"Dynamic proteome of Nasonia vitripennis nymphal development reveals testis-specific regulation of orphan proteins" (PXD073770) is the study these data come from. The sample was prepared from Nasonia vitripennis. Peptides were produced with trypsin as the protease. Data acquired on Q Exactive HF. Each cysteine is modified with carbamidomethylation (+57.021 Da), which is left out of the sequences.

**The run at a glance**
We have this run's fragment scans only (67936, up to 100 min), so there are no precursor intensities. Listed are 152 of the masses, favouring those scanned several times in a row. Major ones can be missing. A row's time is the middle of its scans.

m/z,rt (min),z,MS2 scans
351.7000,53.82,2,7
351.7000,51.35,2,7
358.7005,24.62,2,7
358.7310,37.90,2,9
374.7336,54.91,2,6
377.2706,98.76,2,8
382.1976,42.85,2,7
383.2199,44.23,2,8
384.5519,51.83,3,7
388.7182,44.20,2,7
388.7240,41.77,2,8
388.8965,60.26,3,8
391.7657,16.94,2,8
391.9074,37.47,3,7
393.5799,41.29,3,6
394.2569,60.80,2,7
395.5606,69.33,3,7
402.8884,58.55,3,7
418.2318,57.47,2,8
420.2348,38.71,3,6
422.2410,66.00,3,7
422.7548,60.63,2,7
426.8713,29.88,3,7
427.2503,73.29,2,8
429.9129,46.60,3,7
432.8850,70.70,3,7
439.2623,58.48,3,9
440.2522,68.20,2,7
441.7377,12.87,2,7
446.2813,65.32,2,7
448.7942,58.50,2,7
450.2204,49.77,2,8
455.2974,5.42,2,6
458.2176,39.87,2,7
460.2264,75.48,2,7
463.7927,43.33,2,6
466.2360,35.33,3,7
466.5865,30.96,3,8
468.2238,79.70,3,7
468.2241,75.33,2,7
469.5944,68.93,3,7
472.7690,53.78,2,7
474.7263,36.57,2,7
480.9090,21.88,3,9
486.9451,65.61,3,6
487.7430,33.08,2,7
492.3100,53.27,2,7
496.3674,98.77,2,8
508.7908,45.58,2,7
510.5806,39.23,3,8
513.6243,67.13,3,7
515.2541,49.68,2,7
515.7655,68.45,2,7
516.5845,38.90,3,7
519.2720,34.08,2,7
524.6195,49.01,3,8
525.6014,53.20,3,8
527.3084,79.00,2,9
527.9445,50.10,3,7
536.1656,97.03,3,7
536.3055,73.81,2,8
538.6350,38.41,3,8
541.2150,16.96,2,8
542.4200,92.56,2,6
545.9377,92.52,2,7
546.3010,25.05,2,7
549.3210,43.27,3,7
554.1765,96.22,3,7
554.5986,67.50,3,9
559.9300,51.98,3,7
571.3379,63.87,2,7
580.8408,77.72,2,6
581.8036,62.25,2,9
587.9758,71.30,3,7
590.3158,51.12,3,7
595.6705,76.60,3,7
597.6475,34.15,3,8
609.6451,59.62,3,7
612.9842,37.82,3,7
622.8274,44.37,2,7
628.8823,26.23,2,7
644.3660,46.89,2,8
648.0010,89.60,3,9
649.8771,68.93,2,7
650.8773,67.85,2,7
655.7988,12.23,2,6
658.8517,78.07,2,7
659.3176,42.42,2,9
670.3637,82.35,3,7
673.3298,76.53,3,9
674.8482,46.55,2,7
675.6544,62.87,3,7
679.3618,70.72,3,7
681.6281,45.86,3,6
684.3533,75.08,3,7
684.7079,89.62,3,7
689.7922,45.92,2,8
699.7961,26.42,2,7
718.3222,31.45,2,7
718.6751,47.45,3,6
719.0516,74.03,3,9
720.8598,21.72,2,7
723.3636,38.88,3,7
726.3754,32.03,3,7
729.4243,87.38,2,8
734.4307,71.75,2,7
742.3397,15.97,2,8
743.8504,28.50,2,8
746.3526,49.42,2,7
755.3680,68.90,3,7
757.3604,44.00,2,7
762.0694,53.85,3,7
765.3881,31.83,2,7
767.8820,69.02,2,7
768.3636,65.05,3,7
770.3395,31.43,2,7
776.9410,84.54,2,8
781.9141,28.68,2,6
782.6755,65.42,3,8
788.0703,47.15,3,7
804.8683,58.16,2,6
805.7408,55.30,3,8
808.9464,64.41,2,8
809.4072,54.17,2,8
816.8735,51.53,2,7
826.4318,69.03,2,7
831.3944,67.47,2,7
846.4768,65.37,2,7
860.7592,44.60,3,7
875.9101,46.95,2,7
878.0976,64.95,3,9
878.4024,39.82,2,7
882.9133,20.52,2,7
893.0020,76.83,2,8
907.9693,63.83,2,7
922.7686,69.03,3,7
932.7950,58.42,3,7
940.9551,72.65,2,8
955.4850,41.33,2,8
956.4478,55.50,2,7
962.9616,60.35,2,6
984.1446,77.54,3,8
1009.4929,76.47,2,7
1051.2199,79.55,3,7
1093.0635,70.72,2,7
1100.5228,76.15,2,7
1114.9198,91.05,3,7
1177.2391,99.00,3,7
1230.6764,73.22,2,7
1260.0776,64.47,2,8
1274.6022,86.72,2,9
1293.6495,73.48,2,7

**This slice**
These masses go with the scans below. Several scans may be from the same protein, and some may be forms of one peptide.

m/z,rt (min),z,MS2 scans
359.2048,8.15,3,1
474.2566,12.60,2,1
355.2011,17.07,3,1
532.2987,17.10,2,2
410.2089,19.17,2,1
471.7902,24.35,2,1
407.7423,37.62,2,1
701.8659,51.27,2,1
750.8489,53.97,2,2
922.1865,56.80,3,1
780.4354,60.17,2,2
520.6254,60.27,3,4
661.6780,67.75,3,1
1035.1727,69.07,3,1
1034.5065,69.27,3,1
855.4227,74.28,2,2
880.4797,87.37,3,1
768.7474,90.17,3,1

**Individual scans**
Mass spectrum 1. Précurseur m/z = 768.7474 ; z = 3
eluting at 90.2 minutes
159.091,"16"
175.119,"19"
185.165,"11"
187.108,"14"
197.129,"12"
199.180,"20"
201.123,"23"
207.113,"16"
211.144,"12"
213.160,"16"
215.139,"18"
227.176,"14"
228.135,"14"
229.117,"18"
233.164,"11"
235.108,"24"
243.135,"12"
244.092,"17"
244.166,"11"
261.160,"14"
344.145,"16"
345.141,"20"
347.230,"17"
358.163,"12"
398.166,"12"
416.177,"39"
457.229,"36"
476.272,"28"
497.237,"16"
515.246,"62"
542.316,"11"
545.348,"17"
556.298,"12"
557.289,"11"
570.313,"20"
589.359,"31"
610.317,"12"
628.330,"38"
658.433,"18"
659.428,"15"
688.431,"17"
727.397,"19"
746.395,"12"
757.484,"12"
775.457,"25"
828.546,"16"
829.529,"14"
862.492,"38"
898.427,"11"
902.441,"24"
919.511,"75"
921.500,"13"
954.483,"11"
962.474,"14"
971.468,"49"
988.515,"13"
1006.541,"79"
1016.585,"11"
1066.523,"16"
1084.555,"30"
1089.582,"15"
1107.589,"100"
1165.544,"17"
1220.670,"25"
Interpreted peaks: 347.230 (y3); 476.272 (y4); 589.359 (y5); 775.457 (y7); 862.492 (y8); 919.511 (y9); 1006.541 (y10); 1107.589 (y11); 1220.670 (y12); 244.092 (b3); 345.141 (b4); 416.177 (b5); 515.246 (b6); 628.330 (b7); 727.397 (b8); 971.468 (b10); 1084.555 (b11); 1089.582 (y11-H2O); 398.166 (b5-H2O); 497.237 (b6-H2O); 610.317 (b7-H2O); 185.165 (internal VI-CO); 187.108 (internal SV); 197.129 (internal IT-H2O); 199.180 (internal II-CO); 201.123 (internal TV); 213.160 (internal VI); 215.139 (internal IT); 227.176 (internal II); 229.117 (internal VE); 243.135 (internal IE); 344.145 (internal VED); 358.163 (internal EDI); 457.229 (internal IVED)
Candidate peptides:
#1 AGDTAVIVEDIITSGSSVIETVK: 99%
From: Uridine 5'-monophosphate synthase (100123466, A0A7M7GGZ4)

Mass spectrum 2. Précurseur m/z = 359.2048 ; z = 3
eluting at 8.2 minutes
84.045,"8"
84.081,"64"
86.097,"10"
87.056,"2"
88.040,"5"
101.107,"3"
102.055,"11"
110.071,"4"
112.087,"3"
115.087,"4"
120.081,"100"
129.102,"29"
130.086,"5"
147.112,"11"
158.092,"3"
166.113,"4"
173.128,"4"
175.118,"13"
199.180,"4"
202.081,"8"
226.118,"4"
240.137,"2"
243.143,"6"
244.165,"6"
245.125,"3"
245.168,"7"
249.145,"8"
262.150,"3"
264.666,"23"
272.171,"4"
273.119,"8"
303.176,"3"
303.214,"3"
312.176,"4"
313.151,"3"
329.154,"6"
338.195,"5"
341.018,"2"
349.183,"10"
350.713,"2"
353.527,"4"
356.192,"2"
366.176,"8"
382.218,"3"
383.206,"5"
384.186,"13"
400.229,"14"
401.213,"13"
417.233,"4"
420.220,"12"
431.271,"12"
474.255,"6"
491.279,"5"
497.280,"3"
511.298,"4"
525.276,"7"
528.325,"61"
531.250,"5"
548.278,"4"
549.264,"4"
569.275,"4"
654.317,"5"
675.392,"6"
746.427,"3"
Interpreted peaks: 147.112 (y1); 303.214 (y2); 431.271 (y3); 528.325 (y4); 264.666 (y4++); 675.392 (y5); 338.195 (y5++); 746.427 (y6); 417.233 (y7++); 474.255 (y8++); 243.143 (b2); 401.213 (b4); 548.278 (b5); 129.102 (y1-H2O); 130.086 (y1-NH3); 511.298 (y4-NH3); 226.118 (b2-NH3); 313.151 (b3-NH3); 383.206 (b4-H2O); 384.186 (b4-NH3); 531.250 (b5-NH3); 101.107 (a1); 353.527 (p-NH3+++); 202.081 (internal NS); 273.119 (internal NSA); 382.218 (internal PQR); 84.045 (imm(Q-NH3)); 84.081 (imm(K-NH3)); 87.056 (imm(N)); 112.087 (imm(R-NH3)); 120.081 (imm(F))
Candidate peptides:
#1 KNSAFPQRK: 99%
From: Large ribosomal subunit protein uL29 (100121722, A0A7M7G4G3)
Likely interfering peptide: DGRPVEASSR, 3+, precursor 358.52. Ions: 175.118 (y1); 262.150 (y2); 329.154 (b3); 349.183 (y3); 420.220 (y4); 525.276 (b5); 549.264 (y5); 654.317 (b6)

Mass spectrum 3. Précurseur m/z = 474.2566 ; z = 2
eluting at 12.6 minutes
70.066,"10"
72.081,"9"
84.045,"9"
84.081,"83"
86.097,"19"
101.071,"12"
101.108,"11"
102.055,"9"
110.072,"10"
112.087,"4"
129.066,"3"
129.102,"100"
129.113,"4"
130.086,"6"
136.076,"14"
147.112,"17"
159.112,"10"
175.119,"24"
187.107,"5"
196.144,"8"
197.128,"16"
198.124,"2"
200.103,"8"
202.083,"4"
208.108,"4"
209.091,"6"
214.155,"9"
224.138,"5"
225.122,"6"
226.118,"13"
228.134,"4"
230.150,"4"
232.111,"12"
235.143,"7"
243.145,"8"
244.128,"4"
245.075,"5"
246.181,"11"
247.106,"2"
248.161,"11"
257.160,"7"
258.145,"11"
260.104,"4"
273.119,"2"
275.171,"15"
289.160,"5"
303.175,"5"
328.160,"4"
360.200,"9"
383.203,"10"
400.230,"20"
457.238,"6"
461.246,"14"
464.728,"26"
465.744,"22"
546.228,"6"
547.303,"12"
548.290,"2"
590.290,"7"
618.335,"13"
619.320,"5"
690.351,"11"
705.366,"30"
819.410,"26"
Compared with scan 2, the neutral mass is about 128.09 Da lighter. Recurring here: scan 2's b2. Moved by the same mass: scan 2's y2 to 175.119 (y1 here), y3 to 303.175 (y2 here), y4 to 400.230 (y3 here), y5 to 547.303 (y4 here), y6 to 618.335 (y5 here).
Interpreted peaks: 175.119 (y1); 303.175 (y2); 400.230 (y3); 547.303 (y4); 618.335 (y5); 705.366 (y6); 819.410 (y7); 243.145 (b2); 226.118 (b2-NH3); 383.203 (b4-H2O); 101.108 (a1); 465.744 (p-NH3++); 273.119 (internal NSA); 70.066 (imm(P)); 84.045 (imm(Q-NH3)); 84.081 (imm(K-NH3)); 101.071 (imm(Q)); 112.087 (imm(R-NH3)); 129.113 (imm(R))
Candidate peptides:
#1 KNSAFPQR: 99%
From: Large ribosomal subunit protein uL29 (100121722, A0A7M7G4G3)

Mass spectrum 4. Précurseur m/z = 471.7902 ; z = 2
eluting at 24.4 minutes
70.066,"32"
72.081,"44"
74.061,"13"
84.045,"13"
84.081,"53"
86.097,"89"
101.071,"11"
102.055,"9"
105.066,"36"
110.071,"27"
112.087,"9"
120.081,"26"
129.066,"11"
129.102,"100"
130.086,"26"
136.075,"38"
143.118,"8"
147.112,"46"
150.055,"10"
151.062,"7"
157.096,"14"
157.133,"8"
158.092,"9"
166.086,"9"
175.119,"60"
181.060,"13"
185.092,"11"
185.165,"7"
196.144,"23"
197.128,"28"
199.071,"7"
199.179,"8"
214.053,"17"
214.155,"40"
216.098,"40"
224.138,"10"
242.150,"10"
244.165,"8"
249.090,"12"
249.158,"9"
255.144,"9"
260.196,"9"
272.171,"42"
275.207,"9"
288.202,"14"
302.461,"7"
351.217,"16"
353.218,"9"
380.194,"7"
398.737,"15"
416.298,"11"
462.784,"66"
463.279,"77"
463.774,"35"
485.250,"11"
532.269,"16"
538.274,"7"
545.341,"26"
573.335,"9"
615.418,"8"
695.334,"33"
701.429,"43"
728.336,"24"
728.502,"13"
Interpreted peaks: 147.112 (y1); 416.298 (y3); 545.341 (y4); 701.429 (y6); 351.217 (y6++); 242.150 (b2); 398.737 (b7++); 129.102 (y1-H2O); 130.086 (y1-NH3); 224.138 (b2-H2O); 101.071 (a1); 214.155 (a2); 462.784 (p-H2O++); 463.279 (p-NH3++); 72.081 (imm(V)); 84.045 (imm(E-H2O)); 84.081 (imm(K-NH3)); 86.097 (imm(L/I)); 102.055 (imm(E)); 112.087 (imm(R-NH3))
Candidate peptides:
#1 QIGVELRK: 95%
From: aldehyde dehydrogenase (NAD(+)) (A0A7M7QQ42)

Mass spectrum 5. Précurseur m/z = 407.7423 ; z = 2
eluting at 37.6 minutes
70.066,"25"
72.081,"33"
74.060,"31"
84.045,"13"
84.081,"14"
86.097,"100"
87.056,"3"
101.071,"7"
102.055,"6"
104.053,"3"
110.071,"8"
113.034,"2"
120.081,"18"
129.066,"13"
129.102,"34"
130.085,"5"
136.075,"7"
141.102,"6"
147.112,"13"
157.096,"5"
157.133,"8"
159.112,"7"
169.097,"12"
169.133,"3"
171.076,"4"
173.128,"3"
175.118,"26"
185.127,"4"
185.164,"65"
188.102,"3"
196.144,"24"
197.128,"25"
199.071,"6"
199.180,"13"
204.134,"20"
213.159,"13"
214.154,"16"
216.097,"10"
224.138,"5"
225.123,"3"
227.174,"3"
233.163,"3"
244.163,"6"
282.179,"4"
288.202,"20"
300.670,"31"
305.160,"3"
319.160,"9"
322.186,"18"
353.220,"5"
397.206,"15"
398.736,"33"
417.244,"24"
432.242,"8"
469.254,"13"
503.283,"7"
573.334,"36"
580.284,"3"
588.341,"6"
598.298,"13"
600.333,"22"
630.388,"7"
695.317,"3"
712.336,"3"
Against scan 4, this peptide measures about 128.10 Da lighter. Shifted by that mass: that scan's y3 to 288.202 (y2 here), y4 to 417.244 (y3 here), y6 to 573.334 (y5 here).
Interpreted peaks: 175.118 (y1); 288.202 (y2); 417.244 (y3); 573.334 (y5); 224.138 (b2-H2O); 225.123 (b2-NH3); 101.071 (a1); 214.154 (a2); 398.736 (p-H2O++); 72.081 (imm(V)); 84.045 (imm(E-H2O)); 86.097 (imm(L/I)); 102.055 (imm(E))
Candidate peptides:
#1 QIGVELR: 98%
From: aldehyde dehydrogenase (NAD(+)) (A0A7M7QQ42)

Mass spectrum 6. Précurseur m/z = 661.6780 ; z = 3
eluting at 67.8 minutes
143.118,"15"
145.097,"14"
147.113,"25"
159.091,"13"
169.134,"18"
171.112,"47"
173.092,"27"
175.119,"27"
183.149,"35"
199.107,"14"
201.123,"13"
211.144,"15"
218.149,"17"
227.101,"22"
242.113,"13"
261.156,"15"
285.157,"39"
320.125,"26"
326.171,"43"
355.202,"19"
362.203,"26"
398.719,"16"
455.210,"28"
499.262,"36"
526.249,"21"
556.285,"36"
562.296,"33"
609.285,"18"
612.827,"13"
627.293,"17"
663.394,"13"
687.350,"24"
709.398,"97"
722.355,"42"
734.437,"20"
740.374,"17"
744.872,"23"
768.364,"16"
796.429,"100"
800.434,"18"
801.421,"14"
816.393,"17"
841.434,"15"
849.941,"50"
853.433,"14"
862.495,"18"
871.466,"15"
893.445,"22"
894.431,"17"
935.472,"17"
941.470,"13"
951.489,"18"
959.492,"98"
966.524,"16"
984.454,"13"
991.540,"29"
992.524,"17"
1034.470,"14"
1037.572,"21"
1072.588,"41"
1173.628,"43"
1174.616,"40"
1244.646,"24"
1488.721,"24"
Interpreted peaks: 147.113 (y1); 362.203 (y3); 499.262 (y4); 709.398 (y6); 355.202 (y6++); 796.429 (y7); 398.719 (y7++); 959.492 (y8); 1072.588 (y9); 1173.628 (y10); 1244.646 (y11); 687.350 (y12++); 1488.721 (y13); 744.872 (y13++); 801.421 (y14++); 849.941 (y15++); 935.472 (y17++); 171.112 (b2); 285.157 (b3); 173.092 (y3-NH3++); 941.470 (y8-H2O); 841.434 (y15-NH3++); 893.445 (b9-H2O); 894.431 (b9-NH3); 143.118 (a2); 183.149 (internal PL-CO); 211.144 (internal PL); 326.171 (internal PLD); 455.210 (internal PLDE); 526.249 (internal PLDEA)
Candidate peptides:
#1 IGNPLDEATLYSPLHSQK: 99%
From: aldehyde dehydrogenase (NAD(+)) (A0A7M7QQ42)

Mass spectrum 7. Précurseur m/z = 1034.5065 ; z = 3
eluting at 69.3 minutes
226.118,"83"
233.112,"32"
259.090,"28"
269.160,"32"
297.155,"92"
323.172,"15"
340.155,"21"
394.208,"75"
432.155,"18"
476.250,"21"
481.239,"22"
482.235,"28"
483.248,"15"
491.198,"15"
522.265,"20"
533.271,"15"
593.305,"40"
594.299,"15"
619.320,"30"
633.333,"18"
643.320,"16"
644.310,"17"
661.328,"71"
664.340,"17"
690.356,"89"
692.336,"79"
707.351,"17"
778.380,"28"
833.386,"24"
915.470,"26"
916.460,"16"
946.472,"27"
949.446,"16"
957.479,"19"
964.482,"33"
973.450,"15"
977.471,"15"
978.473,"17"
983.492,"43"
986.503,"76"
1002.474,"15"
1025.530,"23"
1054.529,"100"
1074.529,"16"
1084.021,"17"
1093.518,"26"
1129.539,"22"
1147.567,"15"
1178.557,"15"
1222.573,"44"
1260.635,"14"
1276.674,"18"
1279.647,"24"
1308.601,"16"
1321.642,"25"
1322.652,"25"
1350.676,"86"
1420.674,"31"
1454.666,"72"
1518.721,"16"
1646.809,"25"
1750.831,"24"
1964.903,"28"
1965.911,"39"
Interpreted peaks: 233.112 (y2); 491.198 (y4); 973.450 (y10); 1454.666 (y16); 1750.831 (y20); 476.250 (b4); 533.271 (b5); 661.328 (b7); 983.492 (b11); 1054.529 (b12); 1279.647 (b15); 1350.676 (b16); 1646.809 (b20); 643.320 (b7-H2O); 644.310 (b7-NH3); 633.333 (a7); 226.118 (internal GAP); 297.155 (internal PGAA); 323.172 (internal GAPP); 394.208 (internal PPGAA); 482.235 (internal PGGQAA)
Candidate peptides:
#1 LYQAGGAPPGAAPGAAPGAAPGGQAAGGGPTIEEVD at M+1: 90%
From: Heat shock 70 kDa protein cognate 4 (100120280, A0A7M7GD64)

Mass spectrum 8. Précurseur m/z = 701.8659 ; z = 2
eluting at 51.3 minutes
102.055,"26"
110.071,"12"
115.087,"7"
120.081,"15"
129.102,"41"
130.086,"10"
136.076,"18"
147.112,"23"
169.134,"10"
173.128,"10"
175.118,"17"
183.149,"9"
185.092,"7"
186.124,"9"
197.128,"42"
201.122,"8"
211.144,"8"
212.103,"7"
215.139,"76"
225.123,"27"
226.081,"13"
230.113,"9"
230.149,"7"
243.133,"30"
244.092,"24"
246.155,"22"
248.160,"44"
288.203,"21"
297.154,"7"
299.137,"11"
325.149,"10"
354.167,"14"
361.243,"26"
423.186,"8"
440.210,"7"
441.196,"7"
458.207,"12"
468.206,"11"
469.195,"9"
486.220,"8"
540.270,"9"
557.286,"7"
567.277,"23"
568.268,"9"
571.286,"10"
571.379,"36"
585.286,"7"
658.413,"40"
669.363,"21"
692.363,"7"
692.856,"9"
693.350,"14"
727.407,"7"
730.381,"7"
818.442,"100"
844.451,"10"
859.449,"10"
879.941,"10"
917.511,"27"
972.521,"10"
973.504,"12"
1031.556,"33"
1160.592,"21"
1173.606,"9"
Interpreted peaks: 147.112 (y1); 248.160 (y2); 361.243 (y3); 571.379 (y5); 658.413 (y6); 818.442 (y7); 917.511 (y8); 1031.556 (y9); 1160.592 (y10); 243.133 (b2); 486.220 (b4); 585.286 (b5); 129.102 (y1-H2O); 130.086 (y1-NH3); 230.149 (y2-H2O); 225.123 (b2-H2O); 354.167 (b3-H2O); 468.206 (b4-H2O); 469.195 (b4-NH3); 567.277 (b5-H2O); 102.055 (a1); 215.139 (a2); 692.856 (p-H2O++); 693.350 (p-NH3++); 183.149 (internal PI-CO); 185.092 (internal SP); 211.144 (internal PI); 226.081 (internal EN-H2O); 244.092 (internal EN); 458.207 (internal CSPI)
Candidate peptides:
#1 ELENVCSPIITK: 99%
From: Heat shock 70 kDa protein cognate 4 (100120280, A0A7M7GD64)

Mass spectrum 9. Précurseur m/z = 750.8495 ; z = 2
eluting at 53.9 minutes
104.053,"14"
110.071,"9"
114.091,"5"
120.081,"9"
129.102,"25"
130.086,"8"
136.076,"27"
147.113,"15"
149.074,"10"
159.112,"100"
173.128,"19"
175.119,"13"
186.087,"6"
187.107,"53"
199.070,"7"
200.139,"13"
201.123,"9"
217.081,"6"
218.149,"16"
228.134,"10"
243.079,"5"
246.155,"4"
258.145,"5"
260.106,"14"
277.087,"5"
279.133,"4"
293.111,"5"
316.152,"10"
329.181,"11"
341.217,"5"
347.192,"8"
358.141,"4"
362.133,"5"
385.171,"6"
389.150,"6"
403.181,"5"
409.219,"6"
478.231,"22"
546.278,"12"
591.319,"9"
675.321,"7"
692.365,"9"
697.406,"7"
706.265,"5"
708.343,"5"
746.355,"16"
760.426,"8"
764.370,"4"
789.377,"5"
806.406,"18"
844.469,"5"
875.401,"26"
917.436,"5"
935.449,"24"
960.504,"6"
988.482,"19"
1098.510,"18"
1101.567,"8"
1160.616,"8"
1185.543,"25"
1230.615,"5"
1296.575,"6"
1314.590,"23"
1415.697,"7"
Interpreted peaks: 147.113 (y1); 218.149 (y2); 347.192 (y3); 478.231 (y4); 591.319 (y5); 692.365 (y6); 806.406 (y7); 935.449 (y8); 1098.510 (y9); 1185.543 (y10); 1314.590 (y11); 187.107 (b2); 316.152 (b3); 403.181 (b4); 129.102 (y1-H2O); 130.086 (y1-NH3); 200.139 (y2-H2O); 201.123 (y2-NH3); 329.181 (y3-H2O); 789.377 (y7-NH3); 917.436 (y8-H2O); 1296.575 (y11-H2O); 385.171 (b4-H2O); 159.112 (a2); 199.070 (internal ES-H2O); 217.081 (internal ES); 293.111 (internal YE); 104.053 (imm(M)); 136.076 (imm(Y))
Candidate peptides:
#1 SVESYENTIMEAK: 99%
From: aldehyde dehydrogenase (NAD(+)) (A0A7M7QQ42)
Likely interfering peptide: MQEM(ox)VAQGQELIEAEHYAR, 3+, precursor 750.35. Ions: 175.119 (y1); 246.155 (y2); 260.106 (b2); 389.150 (b3); 409.219 (y3); 546.278 (y4); 675.321 (y5); 746.355 (y6); 875.401 (y7); 988.482 (y8); 1101.567 (y9); 1230.615 (y10); 1415.697 (y12)

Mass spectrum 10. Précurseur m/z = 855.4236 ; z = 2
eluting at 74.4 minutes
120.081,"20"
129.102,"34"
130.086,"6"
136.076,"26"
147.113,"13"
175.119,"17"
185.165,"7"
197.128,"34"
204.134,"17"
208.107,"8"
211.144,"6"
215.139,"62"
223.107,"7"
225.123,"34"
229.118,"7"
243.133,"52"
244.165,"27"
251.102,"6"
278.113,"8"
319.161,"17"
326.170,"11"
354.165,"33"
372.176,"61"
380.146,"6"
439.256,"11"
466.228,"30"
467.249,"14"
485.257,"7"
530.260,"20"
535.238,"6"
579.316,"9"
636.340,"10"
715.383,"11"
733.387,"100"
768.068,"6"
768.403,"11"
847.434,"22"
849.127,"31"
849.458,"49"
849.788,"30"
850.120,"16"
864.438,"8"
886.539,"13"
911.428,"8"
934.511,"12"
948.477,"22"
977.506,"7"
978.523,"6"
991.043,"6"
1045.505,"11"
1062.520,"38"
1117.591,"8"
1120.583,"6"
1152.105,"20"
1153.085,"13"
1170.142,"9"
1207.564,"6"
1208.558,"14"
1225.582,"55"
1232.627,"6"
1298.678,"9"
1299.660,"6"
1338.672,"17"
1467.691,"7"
Interpreted peaks: 147.113 (y1); 204.134 (y2); 319.161 (y3); 466.228 (y4); 579.316 (y5); 636.340 (y6); 733.387 (y7); 847.434 (y8); 948.477 (y9); 1062.520 (y10); 1225.582 (y11); 1338.672 (y12); 243.133 (b2); 372.176 (b3); 485.257 (b4); 129.102 (y1-H2O); 130.086 (y1-NH3); 715.383 (y7-H2O); 1207.564 (y11-H2O); 1208.558 (y11-NH3); 225.123 (b2-H2O); 354.165 (b3-H2O); 467.249 (b4-H2O); 215.139 (a2); 278.113 (internal YN); 530.260 (internal PGLFD); 120.081 (imm(F)); 136.076 (imm(Y))
Candidate peptides:
#1 ELEIYNTNPGLFDGK: 99%
From: aldehyde dehydrogenase (NAD(+)) (A0A7M7QQ42)

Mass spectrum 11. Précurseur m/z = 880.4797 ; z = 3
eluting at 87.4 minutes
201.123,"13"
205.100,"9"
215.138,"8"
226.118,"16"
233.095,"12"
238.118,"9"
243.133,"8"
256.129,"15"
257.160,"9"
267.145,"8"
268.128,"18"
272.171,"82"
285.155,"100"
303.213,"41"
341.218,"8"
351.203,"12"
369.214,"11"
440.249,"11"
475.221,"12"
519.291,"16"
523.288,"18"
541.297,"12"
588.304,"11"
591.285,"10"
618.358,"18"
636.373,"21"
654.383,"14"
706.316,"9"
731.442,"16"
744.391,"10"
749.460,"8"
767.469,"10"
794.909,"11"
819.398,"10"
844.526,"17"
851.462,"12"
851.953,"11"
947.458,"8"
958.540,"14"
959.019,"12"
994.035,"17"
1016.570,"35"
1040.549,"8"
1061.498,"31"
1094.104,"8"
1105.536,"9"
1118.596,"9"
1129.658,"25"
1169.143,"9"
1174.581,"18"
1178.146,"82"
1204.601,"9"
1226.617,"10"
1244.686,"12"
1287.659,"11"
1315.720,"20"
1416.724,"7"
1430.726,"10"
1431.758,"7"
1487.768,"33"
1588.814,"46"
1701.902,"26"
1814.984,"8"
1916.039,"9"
Interpreted peaks: 303.213 (y2); 519.291 (y4); 618.358 (y5); 731.442 (y6); 844.526 (y7); 1016.570 (y9); 1129.658 (y10); 1244.686 (y11); 1315.720 (y12); 1430.726 (y13); 1487.768 (y14); 744.391 (y14++); 1588.814 (y15); 794.909 (y15++); 1701.902 (y16); 851.462 (y16++); 1814.984 (y17); 1916.039 (y18); 958.540 (y18++); 994.035 (y19++); 1094.104 (y21++); 1178.146 (y23++); 285.155 (b3); 1169.143 (y23-H2O++); 267.145 (b3-H2O); 268.128 (b3-NH3); 257.160 (a3); 201.123 (internal SI); 215.138 (internal TL); 238.118 (internal PAS-H2O); 256.129 (internal PAS); 369.214 (internal IPAS); 440.249 (internal PASIA); 541.297 (internal PASIAT)
Candidate peptides:
#1 NGIPASIATLLTGDADIGDILVTDKR: 99%
From: aldehyde dehydrogenase (NAD(+)) (A0A7M7QQ42)
Likely interfering peptide: TMLELINQLDGFDPR, 2+, precursor 881.45. Ions: 233.095 (b2); 272.171 (y2); 475.221 (b4); 588.304 (b5); 591.285 (y5); 706.316 (y6); 819.398 (y7); 947.458 (y8); 1061.498 (y9); 1174.581 (y10)

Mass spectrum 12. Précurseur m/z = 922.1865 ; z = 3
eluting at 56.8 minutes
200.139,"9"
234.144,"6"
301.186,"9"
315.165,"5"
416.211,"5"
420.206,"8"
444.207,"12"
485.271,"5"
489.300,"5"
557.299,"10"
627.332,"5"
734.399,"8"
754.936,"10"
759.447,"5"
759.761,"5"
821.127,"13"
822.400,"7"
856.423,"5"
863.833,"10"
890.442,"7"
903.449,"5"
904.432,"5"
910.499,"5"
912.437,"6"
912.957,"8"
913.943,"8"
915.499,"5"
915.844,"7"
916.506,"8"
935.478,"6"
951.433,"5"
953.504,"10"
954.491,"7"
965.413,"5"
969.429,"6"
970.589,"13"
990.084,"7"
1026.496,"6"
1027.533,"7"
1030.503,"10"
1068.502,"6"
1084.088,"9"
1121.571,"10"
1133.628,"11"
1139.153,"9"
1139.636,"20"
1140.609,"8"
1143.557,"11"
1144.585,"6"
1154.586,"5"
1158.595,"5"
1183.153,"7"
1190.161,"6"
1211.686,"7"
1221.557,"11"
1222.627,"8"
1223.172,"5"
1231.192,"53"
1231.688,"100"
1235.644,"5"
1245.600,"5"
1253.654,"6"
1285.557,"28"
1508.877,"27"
Interpreted peaks: 1027.533 (y19++); 1084.088 (y20++); 1133.628 (y21++); 1190.161 (y22++); 315.165 (b3); 916.506 (p-NH3+++)
Candidate peptides:
#1 VNTALVIVDREQGGKQNLENAGIVVK: 60%
From: Uridine 5'-monophosphate synthase (100123466, A0A7M7GGZ4), if the peptide is right
Likely interfering peptide: TAKPSPSDIEKVPTVLQPLRDQTIK, 3+, precursor 921.19. Ions: 301.186 (b3); 485.271 (b5); 489.300 (y4); 1026.496 (b10); 1508.877 (y13)

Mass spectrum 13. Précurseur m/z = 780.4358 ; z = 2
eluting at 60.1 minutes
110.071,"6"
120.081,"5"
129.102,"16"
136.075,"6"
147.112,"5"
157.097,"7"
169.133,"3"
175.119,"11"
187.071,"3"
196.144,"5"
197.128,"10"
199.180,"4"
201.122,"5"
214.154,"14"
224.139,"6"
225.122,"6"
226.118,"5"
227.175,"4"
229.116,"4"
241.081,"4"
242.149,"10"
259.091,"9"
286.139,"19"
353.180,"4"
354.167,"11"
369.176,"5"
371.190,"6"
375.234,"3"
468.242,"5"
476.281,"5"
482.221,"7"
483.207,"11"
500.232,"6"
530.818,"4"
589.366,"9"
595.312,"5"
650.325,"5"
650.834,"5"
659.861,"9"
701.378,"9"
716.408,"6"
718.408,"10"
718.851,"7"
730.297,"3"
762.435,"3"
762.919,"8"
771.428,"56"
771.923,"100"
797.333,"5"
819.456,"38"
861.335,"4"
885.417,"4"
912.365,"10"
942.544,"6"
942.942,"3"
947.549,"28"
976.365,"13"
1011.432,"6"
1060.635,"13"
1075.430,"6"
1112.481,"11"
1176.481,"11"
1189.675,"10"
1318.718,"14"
Interpreted peaks: 175.119 (y1); 375.234 (y3); 476.281 (y4); 589.366 (y5); 718.408 (y6); 819.456 (y7); 947.549 (y8); 1060.635 (y9); 530.818 (y9++); 1189.675 (y10); 1318.718 (y11); 659.861 (y11++); 716.408 (y12++); 242.149 (b2); 371.190 (b3); 500.232 (b4); 701.378 (y6-NH3); 224.139 (b2-H2O); 225.122 (b2-NH3); 353.180 (b3-H2O); 354.167 (b3-NH3); 482.221 (b4-H2O); 483.207 (b4-NH3); 595.312 (b5-H2O); 214.154 (a2); 771.428 (p-H2O++); 771.923 (p-NH3++); 201.122 (internal SL); 241.081 (internal EE-H2O); 259.091 (internal EE)
Candidate peptides:
#1 QLEELKTELTSLR: 99%
From: Large ribosomal subunit protein uL29 (100121722, A0A7M7G4G3)

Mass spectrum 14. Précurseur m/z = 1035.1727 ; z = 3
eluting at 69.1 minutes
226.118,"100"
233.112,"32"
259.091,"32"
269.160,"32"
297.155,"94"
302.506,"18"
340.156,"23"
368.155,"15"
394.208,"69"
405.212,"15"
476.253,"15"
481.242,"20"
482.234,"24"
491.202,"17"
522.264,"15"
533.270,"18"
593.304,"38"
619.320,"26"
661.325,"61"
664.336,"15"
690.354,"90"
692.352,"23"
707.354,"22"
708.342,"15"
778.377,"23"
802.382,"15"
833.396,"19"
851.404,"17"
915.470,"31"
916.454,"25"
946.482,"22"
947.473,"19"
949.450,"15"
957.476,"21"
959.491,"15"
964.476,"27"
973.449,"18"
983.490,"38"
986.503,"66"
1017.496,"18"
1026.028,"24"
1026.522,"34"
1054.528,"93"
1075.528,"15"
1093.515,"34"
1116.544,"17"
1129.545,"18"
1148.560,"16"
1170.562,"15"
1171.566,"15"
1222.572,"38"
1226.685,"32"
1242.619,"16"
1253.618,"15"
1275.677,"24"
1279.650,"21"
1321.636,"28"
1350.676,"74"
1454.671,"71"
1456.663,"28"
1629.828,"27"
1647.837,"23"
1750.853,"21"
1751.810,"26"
Interpreted peaks: 233.112 (y2); 491.202 (y4); 802.382 (y7); 973.449 (y10); 1454.671 (y16); 405.212 (b3); 476.253 (b4); 533.270 (b5); 661.325 (b7); 983.490 (b11); 1054.528 (b12); 1279.650 (b15); 1350.676 (b16); 226.118 (internal GAP); 297.155 (internal PGAA); 394.208 (internal PPGAA); 482.234 (internal PGGQAA)
Candidate peptides:
#1 LYQAGGAPPGAAPGAAPGAAPGGQAAGGGPTIEEVD at M+3: 90%
From: Heat shock 70 kDa protein cognate 4 (100120280, A0A7M7GD64)

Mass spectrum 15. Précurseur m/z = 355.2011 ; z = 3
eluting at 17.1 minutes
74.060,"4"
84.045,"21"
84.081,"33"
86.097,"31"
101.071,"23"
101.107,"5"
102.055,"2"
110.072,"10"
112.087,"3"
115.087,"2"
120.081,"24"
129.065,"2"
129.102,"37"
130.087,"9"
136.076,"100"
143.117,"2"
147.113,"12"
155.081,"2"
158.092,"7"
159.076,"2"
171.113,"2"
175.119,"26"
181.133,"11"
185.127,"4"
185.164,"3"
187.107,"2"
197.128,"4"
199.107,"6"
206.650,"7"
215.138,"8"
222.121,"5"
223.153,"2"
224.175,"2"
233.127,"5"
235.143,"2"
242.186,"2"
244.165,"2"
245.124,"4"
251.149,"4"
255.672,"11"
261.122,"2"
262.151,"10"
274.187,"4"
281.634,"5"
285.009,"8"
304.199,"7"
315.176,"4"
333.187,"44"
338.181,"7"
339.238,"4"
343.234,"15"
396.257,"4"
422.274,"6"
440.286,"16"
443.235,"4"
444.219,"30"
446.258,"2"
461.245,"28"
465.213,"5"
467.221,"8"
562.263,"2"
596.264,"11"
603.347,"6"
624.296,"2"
Interpreted peaks: 175.119 (y1); 262.151 (y2); 333.187 (y3); 461.245 (y4); 242.186 (b2); 343.234 (b3); 440.286 (b4); 603.347 (b5); 158.092 (y1-NH3); 245.124 (y2-NH3); 315.176 (y3-H2O); 443.235 (y4-H2O); 444.219 (y4-NH3); 222.121 (y4-H2O++); 224.175 (b2-H2O); 422.274 (b4-H2O); 101.107 (a1); 159.076 (internal AS); 171.113 (internal TP-CO); 197.128 (internal LT-H2O); 199.107 (internal TP); 215.138 (internal LT); 233.127 (internal PY-CO); 261.122 (internal PY); 74.060 (imm(T)); 84.045 (imm(Q-NH3)); 84.081 (imm(K-NH3)); 86.097 (imm(L/I)); 101.071 (imm(Q)); 112.087 (imm(R-NH3)); 136.076 (imm(Y))
Candidate peptides:
#1 KLTPYQASR: 99%
From: Large ribosomal subunit protein uL29 (100121722, A0A7M7G4G3)

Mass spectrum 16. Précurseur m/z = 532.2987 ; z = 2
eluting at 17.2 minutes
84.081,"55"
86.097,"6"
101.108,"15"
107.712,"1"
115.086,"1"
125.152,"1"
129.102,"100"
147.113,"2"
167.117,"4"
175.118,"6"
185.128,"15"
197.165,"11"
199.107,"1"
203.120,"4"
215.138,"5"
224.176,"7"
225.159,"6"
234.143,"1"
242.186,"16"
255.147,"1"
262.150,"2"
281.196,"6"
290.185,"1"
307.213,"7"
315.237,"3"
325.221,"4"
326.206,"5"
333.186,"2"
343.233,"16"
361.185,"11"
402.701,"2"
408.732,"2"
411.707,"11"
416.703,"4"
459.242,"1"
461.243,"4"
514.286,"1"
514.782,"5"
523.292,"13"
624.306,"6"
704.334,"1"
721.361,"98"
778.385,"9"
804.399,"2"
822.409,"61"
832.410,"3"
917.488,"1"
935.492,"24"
The same neutral mass as scan 15, at another charge and at about the same time. The peaks in common include that scan's b2, b3, y1, y2, y3 and y4.
Interpreted peaks: 175.118 (y1); 262.150 (y2); 333.186 (y3); 461.243 (y4); 624.306 (y5); 721.361 (y6); 361.185 (y6++); 822.409 (y7); 411.707 (y7++); 935.492 (y8); 242.186 (b2); 343.233 (b3); 704.334 (y6-NH3); 804.399 (y7-H2O); 402.701 (y7-H2O++); 917.488 (y8-H2O); 459.242 (y8-H2O++); 224.176 (b2-H2O); 225.159 (b2-NH3); 325.221 (b3-H2O); 326.206 (b3-NH3); 101.108 (a1); 315.237 (a3); 523.292 (p-H2O++); 199.107 (internal TP); 215.138 (internal LT); 84.081 (imm(K-NH3)); 86.097 (imm(L/I))
Candidate peptides:
#1 KLTPYQASR: 99%
From: Large ribosomal subunit protein uL29 (100121722, A0A7M7G4G3)

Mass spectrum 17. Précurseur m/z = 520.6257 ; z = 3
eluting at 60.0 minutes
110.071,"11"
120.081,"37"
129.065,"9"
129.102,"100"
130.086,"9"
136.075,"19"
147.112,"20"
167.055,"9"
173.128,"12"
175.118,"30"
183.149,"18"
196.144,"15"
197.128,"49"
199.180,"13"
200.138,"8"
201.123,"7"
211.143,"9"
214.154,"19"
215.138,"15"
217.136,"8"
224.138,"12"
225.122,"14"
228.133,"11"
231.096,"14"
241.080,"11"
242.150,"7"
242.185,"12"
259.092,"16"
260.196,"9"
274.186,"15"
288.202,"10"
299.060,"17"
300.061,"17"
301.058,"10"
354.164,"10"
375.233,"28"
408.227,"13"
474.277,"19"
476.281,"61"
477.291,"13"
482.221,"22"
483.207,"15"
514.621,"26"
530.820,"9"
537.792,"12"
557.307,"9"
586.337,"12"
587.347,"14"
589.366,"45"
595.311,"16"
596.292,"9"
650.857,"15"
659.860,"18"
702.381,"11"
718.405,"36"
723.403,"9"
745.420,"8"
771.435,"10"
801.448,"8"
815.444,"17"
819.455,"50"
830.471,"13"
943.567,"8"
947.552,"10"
Same neutral mass as scan 13, in a different charge state and at about the same time. Recurring here: that scan's y3, y4, y5, y6, y7, y8, y9++ and y11++.
Interpreted peaks: 175.118 (y1); 288.202 (y2); 375.233 (y3); 476.281 (y4); 589.366 (y5); 718.405 (y6); 819.455 (y7); 947.552 (y8); 474.277 (y8++); 530.820 (y9++); 659.860 (y11++); 242.150 (b2); 801.448 (y7-H2O); 586.337 (y10-H2O++); 650.857 (y11-H2O++); 224.138 (b2-H2O); 225.122 (b2-NH3); 354.164 (b3-NH3); 482.221 (b4-H2O); 483.207 (b4-NH3); 595.311 (b5-H2O); 596.292 (b5-NH3); 723.403 (b6-H2O); 214.154 (a2); 514.621 (p-H2O+++); 173.128 (internal SL-CO); 197.128 (internal LT-H2O); 201.123 (internal SL); 215.138 (internal LT); 231.096 (internal TE); 241.080 (internal EE-H2O); 242.185 (internal LK); 259.092 (internal EE)
Candidate peptides:
#1 QLEELKTELTSLR: 99%
From: Large ribosomal subunit protein uL29 (100121722, A0A7M7G4G3)

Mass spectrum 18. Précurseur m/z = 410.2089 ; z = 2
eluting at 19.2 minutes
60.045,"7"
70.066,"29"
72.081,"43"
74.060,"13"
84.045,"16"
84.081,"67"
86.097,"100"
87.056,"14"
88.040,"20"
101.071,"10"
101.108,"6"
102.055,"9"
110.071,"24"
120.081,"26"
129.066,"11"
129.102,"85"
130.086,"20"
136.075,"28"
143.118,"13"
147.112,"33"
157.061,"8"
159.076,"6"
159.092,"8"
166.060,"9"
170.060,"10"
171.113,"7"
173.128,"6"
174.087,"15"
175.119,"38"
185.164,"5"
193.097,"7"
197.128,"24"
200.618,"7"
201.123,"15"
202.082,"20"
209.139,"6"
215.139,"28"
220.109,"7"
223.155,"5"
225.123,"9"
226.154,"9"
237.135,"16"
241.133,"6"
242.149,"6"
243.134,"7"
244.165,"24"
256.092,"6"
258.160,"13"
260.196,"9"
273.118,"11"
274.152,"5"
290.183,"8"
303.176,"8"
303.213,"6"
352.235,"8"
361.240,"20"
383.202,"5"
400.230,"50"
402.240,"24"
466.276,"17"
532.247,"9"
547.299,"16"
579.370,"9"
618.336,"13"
Relative to scan 3, the neutral mass is about 128.10 Da lighter. The peaks in common include that scan's y1, y2, y3, y4 and y5.
Interpreted peaks: 175.119 (y1); 303.176 (y2); 400.230 (y3); 547.299 (y4); 274.152 (y4++); 618.336 (y5); 202.082 (b2); 273.118 (b3); 383.202 (y3-NH3); 256.092 (b3-NH3); 87.056 (a1); 174.087 (a2); 60.045 (imm(S)); 70.066 (imm(P)); 84.045 (imm(Q-NH3)); 101.071 (imm(Q)); 120.081 (imm(F))
Candidate peptides:
#1 NSAFPQR: 99%
From: Large ribosomal subunit protein uL29 (100121722, A0A7M7G4G3)

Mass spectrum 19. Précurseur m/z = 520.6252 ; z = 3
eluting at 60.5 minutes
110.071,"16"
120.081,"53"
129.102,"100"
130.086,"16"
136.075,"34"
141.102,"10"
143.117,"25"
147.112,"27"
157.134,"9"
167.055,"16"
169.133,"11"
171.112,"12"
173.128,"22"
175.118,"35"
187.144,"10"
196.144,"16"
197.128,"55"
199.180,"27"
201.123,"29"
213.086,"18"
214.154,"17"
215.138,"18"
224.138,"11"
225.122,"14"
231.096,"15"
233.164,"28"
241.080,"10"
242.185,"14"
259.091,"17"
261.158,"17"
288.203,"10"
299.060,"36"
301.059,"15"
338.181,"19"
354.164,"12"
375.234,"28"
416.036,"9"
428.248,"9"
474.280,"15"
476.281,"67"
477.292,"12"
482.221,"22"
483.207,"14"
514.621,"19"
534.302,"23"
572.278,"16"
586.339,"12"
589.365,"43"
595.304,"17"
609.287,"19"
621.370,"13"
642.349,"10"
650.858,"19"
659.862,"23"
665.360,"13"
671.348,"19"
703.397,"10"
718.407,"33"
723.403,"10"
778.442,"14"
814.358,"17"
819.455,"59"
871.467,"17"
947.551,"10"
Same precursor as scan 17. Shared peaks include scan 17's y3, y4, y5, y6, y7, y8, y8++ and y11++.
Interpreted peaks: 175.118 (y1); 288.203 (y2); 375.234 (y3); 476.281 (y4); 589.365 (y5); 718.407 (y6); 819.455 (y7); 947.551 (y8); 474.280 (y8++); 659.862 (y11++); 586.339 (y10-H2O++); 650.858 (y11-H2O++); 224.138 (b2-H2O); 225.122 (b2-NH3); 354.164 (b3-NH3); 482.221 (b4-H2O); 483.207 (b4-NH3); 595.304 (b5-H2O); 723.403 (b6-H2O); 214.154 (a2); 514.621 (p-H2O+++)
Candidate peptides:
#1 QLEELKTELTSLR: 99%
From: Large ribosomal subunit protein uL29 (100121722, A0A7M7G4G3)

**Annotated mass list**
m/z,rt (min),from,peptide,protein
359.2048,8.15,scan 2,KNSAFPQRK,Large ribosomal subunit protein uL29 (A0A7M7G4G3)
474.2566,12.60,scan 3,KNSAFPQR,Large ribosomal subunit protein uL29 (A0A7M7G4G3)
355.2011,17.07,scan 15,KLTPYQASR,Large ribosomal subunit protein uL29 (A0A7M7G4G3)
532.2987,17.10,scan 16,KLTPYQASR,Large ribosomal subunit protein uL29 (A0A7M7G4G3)
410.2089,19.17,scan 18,NSAFPQR,Large ribosomal subunit protein uL29 (A0A7M7G4G3)
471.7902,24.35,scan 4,QIGVELRK,aldehyde dehydrogenase (NAD(+)) (A0A7M7QQ42)
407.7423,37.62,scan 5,QIGVELR,aldehyde dehydrogenase (NAD(+)) (A0A7M7QQ42)
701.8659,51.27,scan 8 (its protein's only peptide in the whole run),ELENVCSPIITK,Heat shock 70 kDa protein cognate 4 (A0A7M7GD64) (rests on one peptide)
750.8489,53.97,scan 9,SVESYENTIMEAK,aldehyde dehydrogenase (NAD(+)) (A0A7M7QQ42)
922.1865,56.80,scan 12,VNTALVIVDREQGGKQNLENAGIVVK (uncertain),"Uridine 5'-monophosphate synthase (A0A7M7GGZ4), if the peptide is right"
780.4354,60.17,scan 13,QLEELKTELTSLR,Large ribosomal subunit protein uL29 (A0A7M7G4G3)
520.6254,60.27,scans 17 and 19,QLEELKTELTSLR,Large ribosomal subunit protein uL29 (A0A7M7G4G3)
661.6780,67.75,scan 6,IGNPLDEATLYSPLHSQK,aldehyde dehydrogenase (NAD(+)) (A0A7M7QQ42)
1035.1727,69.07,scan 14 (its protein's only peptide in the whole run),LYQAGGAPPGAAPGAAPGAAPGGQAAGGGPTIEEVD at M+3,Heat shock 70 kDa protein cognate 4 (A0A7M7GD64) (rests on one peptide)
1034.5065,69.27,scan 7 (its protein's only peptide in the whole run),LYQAGGAPPGAAPGAAPGAAPGGQAAGGGPTIEEVD at M+1,Heat shock 70 kDa protein cognate 4 (A0A7M7GD64) (rests on one peptide)
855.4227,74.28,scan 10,ELEIYNTNPGLFDGK,aldehyde dehydrogenase (NAD(+)) (A0A7M7QQ42)
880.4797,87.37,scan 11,NGIPASIATLLTGDADIGDILVTDKR,aldehyde dehydrogenase (NAD(+)) (A0A7M7QQ42)
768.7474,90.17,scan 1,AGDTAVIVEDIITSGSSVIETVK,Uridine 5'-monophosphate synthase (A0A7M7GGZ4)

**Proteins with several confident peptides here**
- Scans 2, 3, 13, 15, 16, 17, 18 and 19: 5 peptides of Large ribosomal subunit protein uL29 (100121722, A0A7M7G4G3). These scans cover residues 20-32, 94-102 and 110-118 of its 123 residues.
- Scans 4, 5, 6, 9, 10 and 11: 6 peptides of aldehyde dehydrogenase (NAD(+)) (A0A7M7QQ42). These scans cover residues 33-47, 105-112, 230-255 and 350-380 of its 512 residues.
- Scans 7, 8 and 14: 2 peptides of Heat shock 70 kDa protein cognate 4 (100120280, A0A7M7GD64). These scans cover residues 598-645 of its 645 residues.